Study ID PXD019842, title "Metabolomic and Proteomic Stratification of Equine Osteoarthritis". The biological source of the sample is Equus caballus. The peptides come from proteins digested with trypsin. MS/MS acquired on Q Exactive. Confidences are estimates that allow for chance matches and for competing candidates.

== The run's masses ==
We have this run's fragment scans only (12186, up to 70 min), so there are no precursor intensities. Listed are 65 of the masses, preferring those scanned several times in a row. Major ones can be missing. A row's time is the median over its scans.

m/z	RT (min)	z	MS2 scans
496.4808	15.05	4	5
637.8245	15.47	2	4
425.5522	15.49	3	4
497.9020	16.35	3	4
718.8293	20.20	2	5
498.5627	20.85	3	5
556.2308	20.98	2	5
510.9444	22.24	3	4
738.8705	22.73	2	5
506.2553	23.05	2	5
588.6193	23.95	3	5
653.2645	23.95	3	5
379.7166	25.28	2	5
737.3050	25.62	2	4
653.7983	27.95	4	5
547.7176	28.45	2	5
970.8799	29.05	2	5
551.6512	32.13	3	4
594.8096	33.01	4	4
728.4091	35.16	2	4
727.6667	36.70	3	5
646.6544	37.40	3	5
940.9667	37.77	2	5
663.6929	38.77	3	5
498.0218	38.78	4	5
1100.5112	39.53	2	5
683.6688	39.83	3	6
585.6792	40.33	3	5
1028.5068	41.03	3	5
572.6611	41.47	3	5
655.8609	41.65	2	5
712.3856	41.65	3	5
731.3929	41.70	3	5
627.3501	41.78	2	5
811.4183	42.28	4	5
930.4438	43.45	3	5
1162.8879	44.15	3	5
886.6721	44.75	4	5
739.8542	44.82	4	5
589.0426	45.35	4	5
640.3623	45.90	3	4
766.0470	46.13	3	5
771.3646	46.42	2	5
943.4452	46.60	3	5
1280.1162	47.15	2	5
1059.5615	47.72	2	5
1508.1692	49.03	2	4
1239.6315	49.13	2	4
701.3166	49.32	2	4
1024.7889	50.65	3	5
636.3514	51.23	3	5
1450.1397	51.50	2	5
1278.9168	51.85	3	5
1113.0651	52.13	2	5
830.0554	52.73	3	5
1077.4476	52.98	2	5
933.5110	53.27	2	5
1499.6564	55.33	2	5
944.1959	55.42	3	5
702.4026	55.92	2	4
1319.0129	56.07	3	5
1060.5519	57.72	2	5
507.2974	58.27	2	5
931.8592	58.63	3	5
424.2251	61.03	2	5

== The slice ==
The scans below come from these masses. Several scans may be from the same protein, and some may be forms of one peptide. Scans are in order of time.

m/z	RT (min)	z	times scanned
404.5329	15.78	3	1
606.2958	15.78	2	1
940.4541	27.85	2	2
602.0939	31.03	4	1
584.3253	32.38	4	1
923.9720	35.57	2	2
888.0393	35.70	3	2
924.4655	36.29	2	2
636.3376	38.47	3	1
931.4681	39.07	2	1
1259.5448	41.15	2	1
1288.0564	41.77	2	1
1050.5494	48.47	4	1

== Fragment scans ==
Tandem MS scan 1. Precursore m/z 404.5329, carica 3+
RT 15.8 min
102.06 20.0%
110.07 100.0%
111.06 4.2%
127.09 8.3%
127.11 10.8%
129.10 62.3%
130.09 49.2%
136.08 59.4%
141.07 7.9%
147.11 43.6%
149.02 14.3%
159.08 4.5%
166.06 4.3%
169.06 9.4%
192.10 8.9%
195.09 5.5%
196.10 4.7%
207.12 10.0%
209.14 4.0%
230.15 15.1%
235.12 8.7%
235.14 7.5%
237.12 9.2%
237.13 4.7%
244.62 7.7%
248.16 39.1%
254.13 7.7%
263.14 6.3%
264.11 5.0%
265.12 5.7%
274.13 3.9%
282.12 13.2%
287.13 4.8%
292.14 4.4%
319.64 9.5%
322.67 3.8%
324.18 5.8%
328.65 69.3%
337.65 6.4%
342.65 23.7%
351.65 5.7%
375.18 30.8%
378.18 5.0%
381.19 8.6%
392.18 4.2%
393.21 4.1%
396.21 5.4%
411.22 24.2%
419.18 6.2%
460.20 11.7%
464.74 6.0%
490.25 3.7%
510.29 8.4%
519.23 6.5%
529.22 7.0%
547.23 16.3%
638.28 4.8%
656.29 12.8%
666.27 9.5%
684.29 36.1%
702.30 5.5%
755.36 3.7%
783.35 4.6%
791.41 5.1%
Proposed peptides:
1. EGPHGSHVYTK [near certain]
Annotation: 147.11 is y1 | 248.16 is y2 | 411.22 is y3 | 510.29 is y4 | 324.18 is y5(2+) | 791.41 is y7 | 396.21 is y7(2+) | 464.74 is y8(2+) | 702.30 is b7 | 351.65 is b7(2+) | 129.10 is y1-H2O | 130.09 is y1-NH3 | 230.15 is y2-H2O | 393.21 is y3-H2O | 169.06 is b2-H2O | 460.20 is b5-H2O | 547.23 is b6-H2O | 684.29 is b7-H2O | 342.65 is b7-H2O(2+) | 783.35 is b8-H2O | 392.18 is b8-H2O(2+) | 102.06 is a1 | 159.08 is a2 | 195.09 is internal-HG | 207.12 is internal-PH-CO | 209.14 is internal-HV-CO | 235.12 is internal-PH | 235.14 is internal-VY-CO | 237.12 is internal-YT-CO | 237.13 is internal-HV | 263.14 is internal-VY | 264.11 is internal-HGS-H2O | 265.12 is internal-YT | 282.12 is internal-HGS | 292.14 is internal-GPH | 381.19 is internal-GSHV | 419.18 is internal-HGSH | 110.07 is imm(H) | 136.08 is imm(Y)

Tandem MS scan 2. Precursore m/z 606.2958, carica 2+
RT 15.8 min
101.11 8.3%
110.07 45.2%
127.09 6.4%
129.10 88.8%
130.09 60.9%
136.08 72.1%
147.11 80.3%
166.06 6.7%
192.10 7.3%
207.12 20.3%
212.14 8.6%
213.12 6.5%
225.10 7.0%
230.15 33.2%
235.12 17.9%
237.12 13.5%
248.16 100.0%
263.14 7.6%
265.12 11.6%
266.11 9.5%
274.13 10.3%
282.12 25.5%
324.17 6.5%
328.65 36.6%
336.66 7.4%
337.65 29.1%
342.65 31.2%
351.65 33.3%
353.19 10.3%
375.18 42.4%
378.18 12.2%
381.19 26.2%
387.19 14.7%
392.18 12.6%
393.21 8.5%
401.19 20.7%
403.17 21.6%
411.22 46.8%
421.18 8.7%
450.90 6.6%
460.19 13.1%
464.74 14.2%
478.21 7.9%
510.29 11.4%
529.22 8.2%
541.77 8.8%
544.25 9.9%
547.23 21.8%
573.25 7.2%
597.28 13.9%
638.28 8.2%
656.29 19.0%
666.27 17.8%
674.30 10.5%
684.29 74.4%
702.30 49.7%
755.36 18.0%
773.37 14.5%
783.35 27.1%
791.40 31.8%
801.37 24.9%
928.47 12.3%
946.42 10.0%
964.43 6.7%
Same neutral mass as scan 1, at another charge and at about the same time. Recurring here: that scan's b7, b7(2+), y1, y2, y3, y4, y7 and y8(2+).
Proposed peptides:
1. EGPHGSHVYTK [near certain]
Annotation: 147.11 is y1 | 248.16 is y2 | 411.22 is y3 | 510.29 is y4 | 791.40 is y7 | 928.47 is y8 | 464.74 is y8(2+) | 541.77 is y10(2+) | 421.18 is b4 | 478.21 is b5 | 702.30 is b7 | 351.65 is b7(2+) | 801.37 is b8 | 401.19 is b8(2+) | 964.43 is b9 | 129.10 is y1-H2O | 130.09 is y1-NH3 | 230.15 is y2-H2O | 393.21 is y3-H2O | 266.11 is b3-H2O | 403.17 is b4-H2O | 460.19 is b5-H2O | 547.23 is b6-H2O | 684.29 is b7-H2O | 342.65 is b7-H2O(2+) | 783.35 is b8-H2O | 392.18 is b8-H2O(2+) | 946.42 is b9-H2O | 674.30 is a7 | 773.37 is a8 | 597.28 is precursor-H2O(2+) | 207.12 is internal-PH-CO | 225.10 is internal-SH | 235.12 is internal-PH | 237.12 is internal-YT-CO | 263.14 is internal-VY | 265.12 is internal-YT | 282.12 is internal-HGS | 324.17 is internal-SHV | 381.19 is internal-GSHV | 101.11 is imm(K) | 110.07 is imm(H) | 136.08 is imm(Y)

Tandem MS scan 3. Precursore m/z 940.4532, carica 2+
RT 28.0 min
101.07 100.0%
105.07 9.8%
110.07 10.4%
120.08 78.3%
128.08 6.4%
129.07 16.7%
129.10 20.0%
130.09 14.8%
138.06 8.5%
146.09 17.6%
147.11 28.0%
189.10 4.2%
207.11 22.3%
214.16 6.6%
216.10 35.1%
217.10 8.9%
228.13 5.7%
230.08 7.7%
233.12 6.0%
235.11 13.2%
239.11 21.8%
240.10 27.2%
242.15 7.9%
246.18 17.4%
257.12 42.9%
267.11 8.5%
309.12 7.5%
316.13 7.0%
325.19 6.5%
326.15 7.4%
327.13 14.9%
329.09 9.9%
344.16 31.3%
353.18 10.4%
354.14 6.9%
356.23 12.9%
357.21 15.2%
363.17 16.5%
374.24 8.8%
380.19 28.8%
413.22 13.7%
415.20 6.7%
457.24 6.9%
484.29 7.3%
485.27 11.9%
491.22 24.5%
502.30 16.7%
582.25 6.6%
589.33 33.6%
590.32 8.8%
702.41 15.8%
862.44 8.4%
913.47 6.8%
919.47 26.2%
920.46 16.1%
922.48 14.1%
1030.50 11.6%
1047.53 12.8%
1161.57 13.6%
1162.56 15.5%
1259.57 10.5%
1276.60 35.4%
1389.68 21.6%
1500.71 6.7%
Proposed peptides:
1. FSQQLNN(deam)QGC(cam)LSQQVK [toss-up]
2. FSQQLN(deam)NQGC(cam)LSQQVK [toss-up]
These differ only in where the modification sits.
Annotation for the first candidate: 147.11 is y1 | 246.18 is y2 | 374.24 is y3 | 502.30 is y4 | 589.33 is y5 | 702.41 is y6 | 862.44 is y7 | 919.47 is y8 | 1047.53 is y9 | 1162.56 is y10 | 1276.60 is y11 | 1389.68 is y12 | 235.11 is b2 | 363.17 is b3 | 491.22 is b4 | 129.10 is y1-H2O | 130.09 is y1-NH3 | 356.23 is y3-H2O | 357.21 is y3-NH3 | 484.29 is y4-H2O | 485.27 is y4-NH3 | 1030.50 is y9-NH3 | 1259.57 is y11-NH3 | 1500.71 is y13-NH3 | 217.10 is b2-H2O | 207.11 is a2 | 214.16 is internal-QL-CO | 216.10 is internal-SQ | 228.13 is internal-LN | 230.08 is internal-NN(deam) | 242.15 is internal-QL | 257.12 is internal-QQ | 326.15 is internal-SQQ-H2O | 344.16 is internal-SQQ | 457.24 is internal-SQQL | 101.07 is imm(Q) | 120.08 is imm(F)

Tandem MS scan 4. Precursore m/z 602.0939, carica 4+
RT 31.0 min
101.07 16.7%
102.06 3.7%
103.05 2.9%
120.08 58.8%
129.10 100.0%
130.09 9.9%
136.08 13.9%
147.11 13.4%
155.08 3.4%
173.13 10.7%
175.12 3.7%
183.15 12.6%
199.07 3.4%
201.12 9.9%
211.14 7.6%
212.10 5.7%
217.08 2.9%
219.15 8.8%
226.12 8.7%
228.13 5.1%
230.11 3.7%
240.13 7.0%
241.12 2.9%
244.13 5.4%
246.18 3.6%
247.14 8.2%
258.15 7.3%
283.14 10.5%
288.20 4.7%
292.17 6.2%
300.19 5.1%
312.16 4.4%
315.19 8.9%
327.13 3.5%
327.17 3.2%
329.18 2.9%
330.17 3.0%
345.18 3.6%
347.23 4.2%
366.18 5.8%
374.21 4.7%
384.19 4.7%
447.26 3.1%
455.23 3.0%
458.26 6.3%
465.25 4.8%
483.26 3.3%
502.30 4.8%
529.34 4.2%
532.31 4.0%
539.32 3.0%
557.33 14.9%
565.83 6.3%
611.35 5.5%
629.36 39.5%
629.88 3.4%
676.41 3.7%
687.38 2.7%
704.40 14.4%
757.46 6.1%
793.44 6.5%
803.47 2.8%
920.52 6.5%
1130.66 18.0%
Proposed peptides:
1. KESLVFVQTDKPIYKPGQTVK [near certain]
Annotation: 147.11 is y1 | 246.18 is y2 | 347.23 is y3 | 532.31 is y5 | 629.36 is y6 | 315.19 is y6(2+) | 757.46 is y7 | 920.52 is y8 | 1130.66 is y10 | 565.83 is y10(2+) | 629.88 is y11(2+) | 258.15 is b2 | 345.18 is b3 | 458.26 is b4 | 557.33 is b5 | 704.40 is b6 | 803.47 is b7 | 129.10 is y1-H2O | 130.09 is y1-NH3 | 611.35 is y6-H2O | 793.44 is y14-NH3(2+) | 240.13 is b2-H2O | 241.12 is b2-NH3 | 327.17 is b3-H2O | 539.32 is b5-H2O | 687.38 is b6-NH3 | 529.34 is a5 | 676.41 is a6 | 155.08 is internal-PG | 173.13 is internal-SL-CO | 183.15 is internal-PI-CO | 199.07 is internal-ES-H2O | 201.12 is internal-SL | 211.14 is internal-PI | 212.10 is internal-QT-H2O | 217.08 is internal-ES | 219.15 is internal-VF-CO | 228.13 is internal-VQ | 230.11 is internal-QT | 244.13 is internal-DK | 247.14 is internal-VF | 283.14 is internal-PGQ | 292.17 is internal-YK | 300.19 is internal-SLV | 312.16 is internal-ESL-H2O | 329.18 is internal-VQT | 330.17 is internal-ESL | 374.21 is internal-PIY | 384.19 is internal-PGQT | 447.26 is internal-SLVF | 483.26 is internal-PGQTV | 502.30 is internal-KPIY | 101.07 is imm(Q) | 102.06 is imm(E) | 120.08 is imm(F) | 136.08 is imm(Y)

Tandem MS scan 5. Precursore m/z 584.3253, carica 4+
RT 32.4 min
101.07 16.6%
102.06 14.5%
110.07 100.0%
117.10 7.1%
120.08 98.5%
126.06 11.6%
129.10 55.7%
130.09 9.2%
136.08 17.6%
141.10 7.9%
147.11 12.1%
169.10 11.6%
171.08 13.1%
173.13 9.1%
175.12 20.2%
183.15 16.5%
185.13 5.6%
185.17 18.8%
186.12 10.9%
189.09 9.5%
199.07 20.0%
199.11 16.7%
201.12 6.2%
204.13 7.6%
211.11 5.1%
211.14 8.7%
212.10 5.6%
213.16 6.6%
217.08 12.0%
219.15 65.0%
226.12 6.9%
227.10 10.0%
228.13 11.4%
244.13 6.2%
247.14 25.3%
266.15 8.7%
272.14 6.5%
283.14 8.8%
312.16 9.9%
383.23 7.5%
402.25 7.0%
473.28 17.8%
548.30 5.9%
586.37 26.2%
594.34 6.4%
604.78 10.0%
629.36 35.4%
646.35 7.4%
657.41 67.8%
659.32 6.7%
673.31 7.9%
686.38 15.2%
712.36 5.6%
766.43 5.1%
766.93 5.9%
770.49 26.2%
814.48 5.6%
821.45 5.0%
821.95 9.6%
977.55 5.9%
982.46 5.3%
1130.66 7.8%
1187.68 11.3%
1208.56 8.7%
Proposed peptides:
1. ESLVFVQTDKPIYK(cam)PGQTVK [toss-up]
Annotation: 147.11 is y1 | 629.36 is y6 | 814.48 is y7 | 977.55 is y8 | 1187.68 is y10 | 594.34 is y10(2+) | 766.43 is y13(2+) | 217.08 is b2 | 129.10 is y1-H2O | 130.09 is y1-NH3 | 821.45 is y14-H2O(2+) | 821.95 is y14-NH3(2+) | 199.07 is b2-H2O | 312.16 is b3-H2O | 102.06 is a1 | 189.09 is a2 | 283.14 is internal-PGQ | 101.07 is imm(Q) | 120.08 is imm(F) | 136.08 is imm(Y) | 766.93 is y13(2+)+i

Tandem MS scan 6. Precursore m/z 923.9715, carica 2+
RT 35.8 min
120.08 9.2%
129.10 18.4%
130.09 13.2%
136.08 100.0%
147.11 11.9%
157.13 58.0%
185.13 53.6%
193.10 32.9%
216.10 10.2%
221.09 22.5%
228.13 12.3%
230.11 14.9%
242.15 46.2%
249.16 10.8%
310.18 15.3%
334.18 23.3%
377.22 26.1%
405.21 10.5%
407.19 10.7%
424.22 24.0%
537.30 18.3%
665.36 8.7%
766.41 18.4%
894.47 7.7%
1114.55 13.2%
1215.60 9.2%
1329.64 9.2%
Proposed peptides:
1. AIGYLNTGYQTQLNYK [near certain]
Annotation: 147.11 is y1 | 310.18 is y2 | 424.22 is y3 | 537.30 is y4 | 665.36 is y5 | 766.41 is y6 | 894.47 is y7 | 1114.55 is y9 | 1215.60 is y10 | 1329.64 is y11 | 185.13 is b2 | 242.15 is b3 | 405.21 is b4 | 129.10 is y1-H2O | 130.09 is y1-NH3 | 407.19 is y3-NH3 | 157.13 is a2 | 377.22 is a4 | 193.10 is internal-GY-CO | 216.10 is internal-NT | 221.09 is internal-GY | 228.13 is internal-LN | 230.11 is internal-QT | 334.18 is internal-IGY | 136.08 is imm(Y)

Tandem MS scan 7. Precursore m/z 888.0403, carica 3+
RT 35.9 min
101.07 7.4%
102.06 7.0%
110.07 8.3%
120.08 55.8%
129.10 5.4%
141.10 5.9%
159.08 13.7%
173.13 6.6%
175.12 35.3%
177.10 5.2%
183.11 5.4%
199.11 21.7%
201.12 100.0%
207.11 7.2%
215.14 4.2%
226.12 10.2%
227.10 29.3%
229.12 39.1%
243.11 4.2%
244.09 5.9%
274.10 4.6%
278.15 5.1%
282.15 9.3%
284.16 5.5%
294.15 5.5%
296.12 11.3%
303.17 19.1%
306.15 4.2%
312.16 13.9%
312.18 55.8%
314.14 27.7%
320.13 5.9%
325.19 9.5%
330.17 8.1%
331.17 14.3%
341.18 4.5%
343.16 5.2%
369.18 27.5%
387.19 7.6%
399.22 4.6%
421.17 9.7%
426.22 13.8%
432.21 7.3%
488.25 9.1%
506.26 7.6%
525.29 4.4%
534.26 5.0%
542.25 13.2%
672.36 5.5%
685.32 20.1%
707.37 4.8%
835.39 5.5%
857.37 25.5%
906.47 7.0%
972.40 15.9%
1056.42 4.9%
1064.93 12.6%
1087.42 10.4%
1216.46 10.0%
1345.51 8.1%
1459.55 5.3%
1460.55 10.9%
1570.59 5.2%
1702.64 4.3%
Proposed peptides:
1. DLTGFPESLN(deam)QNEEDDGDC(cam)VNHR [toss-up]
2. DLTGFPESLNQN(deam)EEDDGDC(cam)VNHR [long shot]
3. DLTGFPESLNQ(deam)NEEDDGDC(cam)VNHR [long shot]
These differ only in where the modification sits.
Annotation for the first candidate: 175.12 is y1 | 312.18 is y2 | 426.22 is y3 | 525.29 is y4 | 685.32 is y5 | 343.16 is y5(2+) | 857.37 is y7 | 972.40 is y8 | 1087.42 is y9 | 1216.46 is y10 | 1345.51 is y11 | 1459.55 is y12 | 1702.64 is y14 | 1064.93 is y18(2+) | 229.12 is b2 | 330.17 is b3 | 387.19 is b4 | 534.26 is b5 | 1570.59 is y13-NH3 | 1056.42 is y18-NH3(2+) | 312.16 is b3-H2O | 369.18 is b4-H2O | 201.12 is a2 | 506.26 is a5 | 159.08 is internal-TG | 199.11 is internal-PE-CO | 215.14 is internal-LT | 227.10 is internal-PE | 243.11 is internal-QN | 244.09 is internal-N(deam)Q | 296.12 is internal-PES-H2O | 306.15 is internal-TGF | 314.14 is internal-PES | 542.25 is internal-PESLN(deam) | 101.07 is imm(Q) | 102.06 is imm(E) | 110.07 is imm(H) | 120.08 is imm(F)

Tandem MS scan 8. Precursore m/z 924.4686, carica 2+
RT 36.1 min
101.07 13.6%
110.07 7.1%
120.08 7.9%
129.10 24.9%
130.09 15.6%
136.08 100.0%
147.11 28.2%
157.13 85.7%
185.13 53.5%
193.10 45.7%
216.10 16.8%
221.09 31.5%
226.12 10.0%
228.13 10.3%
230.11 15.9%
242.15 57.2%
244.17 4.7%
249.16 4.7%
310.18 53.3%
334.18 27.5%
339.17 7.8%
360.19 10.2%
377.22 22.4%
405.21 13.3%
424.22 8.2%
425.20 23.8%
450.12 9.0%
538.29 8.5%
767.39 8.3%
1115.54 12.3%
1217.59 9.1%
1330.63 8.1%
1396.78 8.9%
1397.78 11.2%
Relative to scan 6, this peptide measures about 0.99 Da heavier. Recurring here: that scan's b2, b3, b4, y1 and y2. Moved by the same mass: scan 6's y3 to 425.20, y4 to 538.29, y6 to 767.39, y9 to 1115.54, y11 to 1330.63.
Proposed peptides:
1. AIGYLNTGYQTQLN(deam)YK [near certain]
Annotation: 147.11 is y1 | 310.18 is y2 | 425.20 is y3 | 538.29 is y4 | 767.39 is y6 | 1115.54 is y9 | 1330.63 is y11 | 185.13 is b2 | 242.15 is b3 | 405.21 is b4 | 129.10 is y1-H2O | 130.09 is y1-NH3 | 157.13 is a2 | 377.22 is a4 | 193.10 is internal-GY-CO | 216.10 is internal-NT | 221.09 is internal-GY | 228.13 is internal-LN | 230.11 is internal-QT | 334.18 is internal-IGY | 101.07 is imm(Q) | 136.08 is imm(Y)

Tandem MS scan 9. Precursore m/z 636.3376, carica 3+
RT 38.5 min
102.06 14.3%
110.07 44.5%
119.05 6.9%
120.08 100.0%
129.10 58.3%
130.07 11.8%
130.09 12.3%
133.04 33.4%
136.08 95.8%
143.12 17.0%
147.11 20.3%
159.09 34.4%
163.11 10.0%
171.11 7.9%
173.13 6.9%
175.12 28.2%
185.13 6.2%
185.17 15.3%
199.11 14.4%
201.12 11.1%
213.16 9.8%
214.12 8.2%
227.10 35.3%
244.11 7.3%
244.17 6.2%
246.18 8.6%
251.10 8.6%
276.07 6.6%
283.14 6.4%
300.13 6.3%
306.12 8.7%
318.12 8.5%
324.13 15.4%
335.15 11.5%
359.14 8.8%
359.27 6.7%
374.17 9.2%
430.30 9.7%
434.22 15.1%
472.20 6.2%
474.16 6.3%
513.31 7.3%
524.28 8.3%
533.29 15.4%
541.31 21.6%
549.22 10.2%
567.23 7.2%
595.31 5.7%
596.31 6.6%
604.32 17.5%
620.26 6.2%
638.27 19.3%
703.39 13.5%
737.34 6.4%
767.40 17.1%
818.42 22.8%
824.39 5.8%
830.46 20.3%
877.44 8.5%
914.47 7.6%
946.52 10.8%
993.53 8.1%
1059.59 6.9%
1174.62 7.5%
Proposed peptides:
1. KNQGIPEFYGDDIALVK [near certain]
Annotation: 147.11 is y1 | 246.18 is y2 | 359.27 is y3 | 430.30 is y4 | 830.46 is y8 | 993.53 is y9 | 541.31 is b5 | 767.40 is b7 | 914.47 is b8 | 129.10 is y1-H2O | 130.09 is y1-NH3 | 524.28 is b5-NH3 | 513.31 is a5 | 300.13 is internal-NQG | 374.17 is internal-PEF | 102.06 is imm(E) | 120.08 is imm(F) | 136.08 is imm(Y)

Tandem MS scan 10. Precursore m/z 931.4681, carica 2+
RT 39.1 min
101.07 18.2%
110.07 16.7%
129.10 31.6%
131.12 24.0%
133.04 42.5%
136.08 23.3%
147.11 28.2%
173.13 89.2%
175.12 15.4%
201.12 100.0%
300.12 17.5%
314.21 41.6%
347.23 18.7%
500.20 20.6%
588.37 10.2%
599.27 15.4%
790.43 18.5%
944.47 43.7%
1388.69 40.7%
Proposed peptides:
1. SLLC(cam)PSDAEVSDQLSLK [very likely]
Annotation: 147.11 is y1 | 347.23 is y3 | 588.37 is y5 | 790.43 is y7 | 1388.69 is y13 | 201.12 is b2 | 314.21 is b3 | 129.10 is y1-H2O | 173.13 is a2 | 300.12 is internal-PSD | 500.20 is internal-PSDAE | 599.27 is internal-PSDAEV | 101.07 is imm(Q) | 133.04 is imm(C(cam))

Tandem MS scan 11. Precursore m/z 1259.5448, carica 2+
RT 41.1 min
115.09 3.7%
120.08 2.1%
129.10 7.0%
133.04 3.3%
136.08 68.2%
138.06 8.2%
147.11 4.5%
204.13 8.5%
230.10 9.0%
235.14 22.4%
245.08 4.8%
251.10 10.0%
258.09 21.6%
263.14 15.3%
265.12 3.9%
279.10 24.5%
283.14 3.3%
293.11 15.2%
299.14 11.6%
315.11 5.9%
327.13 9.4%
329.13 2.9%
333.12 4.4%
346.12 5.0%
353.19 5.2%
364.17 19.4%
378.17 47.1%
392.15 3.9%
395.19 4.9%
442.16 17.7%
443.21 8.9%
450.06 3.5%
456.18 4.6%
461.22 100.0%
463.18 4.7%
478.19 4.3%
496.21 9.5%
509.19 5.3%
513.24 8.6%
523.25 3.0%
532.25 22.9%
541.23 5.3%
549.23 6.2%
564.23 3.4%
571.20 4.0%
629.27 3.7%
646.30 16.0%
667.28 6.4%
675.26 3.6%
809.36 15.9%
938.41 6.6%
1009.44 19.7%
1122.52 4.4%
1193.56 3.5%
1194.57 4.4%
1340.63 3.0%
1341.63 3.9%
Proposed peptides:
1. VYDYYETDEFAIAEYNAPC(cam)GK [near certain]
Annotation: 147.11 is y1 | 204.13 is y2 | 364.17 is y3 | 461.22 is y4 | 532.25 is y5 | 646.30 is y6 | 809.36 is y7 | 938.41 is y8 | 1009.44 is y9 | 1122.52 is y10 | 1193.56 is y11 | 1340.63 is y12 | 263.14 is b2 | 378.17 is b3 | 541.23 is b4 | 129.10 is y1-H2O | 443.21 is y4-H2O | 629.27 is y6-NH3 | 235.14 is a2 | 513.24 is a4 | 230.10 is internal-PC(cam)-CO | 245.08 is internal-DE | 251.10 is internal-YD-CO | 258.09 is internal-PC(cam) | 265.12 is internal-YE-CO | 279.10 is internal-YD | 283.14 is internal-NAP | 293.11 is internal-YE | 299.14 is internal-YY-CO | 315.11 is internal-PC(cam)G | 327.13 is internal-YY | 329.13 is internal-APC(cam) | 346.12 is internal-ETD | 392.15 is internal-DEF | 442.16 is internal-YDY | 456.18 is internal-YYE | 463.18 is internal-DEFA | 478.19 is internal-AEYN | 509.19 is internal-YETD | 571.20 is internal-DYYE | 120.08 is imm(F) | 133.04 is imm(C(cam)) | 136.08 is imm(Y) | 1194.57 is y11+i | 1341.63 is y12+i

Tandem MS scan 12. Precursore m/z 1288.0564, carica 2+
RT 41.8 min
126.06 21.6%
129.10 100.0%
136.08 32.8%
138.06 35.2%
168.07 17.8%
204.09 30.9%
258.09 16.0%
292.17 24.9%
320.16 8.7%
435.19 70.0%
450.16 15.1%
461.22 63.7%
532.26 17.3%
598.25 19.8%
Proposed peptides:
1. (cam)-VYDYYETDEFAIAEYNAPC(cam)GK [toss-up]
Annotation: 461.22 is y4 | 532.26 is y5 | 320.16 is b2 | 435.19 is b3 | 598.25 is b4 | 129.10 is a1 | 292.17 is a2 | 258.09 is internal-PC(cam) | 136.08 is imm(Y)

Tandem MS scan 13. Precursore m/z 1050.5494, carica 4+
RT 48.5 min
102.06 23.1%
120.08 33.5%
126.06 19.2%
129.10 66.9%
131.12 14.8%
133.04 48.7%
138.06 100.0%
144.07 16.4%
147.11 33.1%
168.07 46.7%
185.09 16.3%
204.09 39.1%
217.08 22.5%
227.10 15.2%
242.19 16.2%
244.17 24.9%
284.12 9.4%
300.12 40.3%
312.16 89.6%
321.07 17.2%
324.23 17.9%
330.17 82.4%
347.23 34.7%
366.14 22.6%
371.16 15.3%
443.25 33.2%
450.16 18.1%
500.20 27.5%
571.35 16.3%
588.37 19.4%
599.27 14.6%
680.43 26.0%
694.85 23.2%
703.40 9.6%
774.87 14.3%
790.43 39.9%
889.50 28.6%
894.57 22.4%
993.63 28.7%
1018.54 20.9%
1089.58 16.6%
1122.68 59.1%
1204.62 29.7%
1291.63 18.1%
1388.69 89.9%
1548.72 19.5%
Compared with scan 10, this peptide measures about 2337.25 Da heavier. Shared peaks include that scan's y1, y3, y5, y7 and y13.
Proposed peptides:
1. DTIIKPLLVEPEGLEKEATFNSLLC(cam)PSDAEVSDQLSLK [near certain]
Annotation: 147.11 is y1 | 347.23 is y3 | 588.37 is y5 | 703.40 is y6 | 790.43 is y7 | 889.50 is y8 | 1018.54 is y9 | 1089.58 is y10 | 1291.63 is y12 | 1388.69 is y13 | 694.85 is y13(2+) | 1548.72 is y14 | 774.87 is y14(2+) | 217.08 is b2 | 330.17 is b3 | 443.25 is b4 | 571.35 is b5 | 894.57 is b8 | 993.63 is b9 | 1122.68 is b10 | 129.10 is y1-H2O | 242.19 is y2-H2O | 312.16 is b3-H2O | 185.09 is internal-PS | 227.10 is internal-EP | 284.12 is internal-PEG | 300.12 is internal-PSD | 324.23 is internal-PLL | 371.16 is internal-PSDA | 500.20 is internal-PSDAE | 599.27 is internal-PSDAEV | 102.06 is imm(E) | 120.08 is imm(F) | 133.04 is imm(C(cam))

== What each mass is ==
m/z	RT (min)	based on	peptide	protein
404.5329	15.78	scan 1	EGPHGSHVYTK	A2M
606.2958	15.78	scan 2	EGPHGSHVYTK	A2M
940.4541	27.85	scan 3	FSQQLNN(deam)QGC(cam)LSQQVK (site uncertain)	A2M
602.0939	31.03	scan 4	KESLVFVQTDKPIYKPGQTVK	A2M
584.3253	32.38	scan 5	ESLVFVQTDKPIYK(cam)PGQTVK (only a guess)	A2M, if the peptide is right
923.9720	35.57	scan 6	AIGYLNTGYQTQLNYK	A2M
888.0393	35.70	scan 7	DLTGFPESLN(deam)QNEEDDGDC(cam)VNHR (site uncertain)	A2M
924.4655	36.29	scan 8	AIGYLNTGYQTQLN(deam)YK	A2M
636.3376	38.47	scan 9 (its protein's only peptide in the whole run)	KNQGIPEFYGDDIALVK	Complement C2 (A0A3Q2IDE0) (rests on one peptide)
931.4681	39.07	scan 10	SLLC(cam)PSDAEVSDQLSLK	A2M
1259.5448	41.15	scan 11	VYDYYETDEFAIAEYNAPC(cam)GK	A2M
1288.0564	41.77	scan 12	(cam)-VYDYYETDEFAIAEYNAPC(cam)GK (only a guess)	A2M, if the peptide is right
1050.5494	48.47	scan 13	DTIIKPLLVEPEGLEKEATFNSLLC(cam)PSDAEVSDQLSLK	A2M

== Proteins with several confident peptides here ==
- Scans 1, 2, 3, 4, 6, 7, 8, 10, 11 and 13: 8 peptides of Alpha-2-macroglobulin (A2M, F6RI47). These scans cover residues 125-145, 290-305, 626-648, 900-937, 1007-1022, 1140-1150 and 1451-1471 of its 1476 residues. Scans 5 and 12 may belong here too.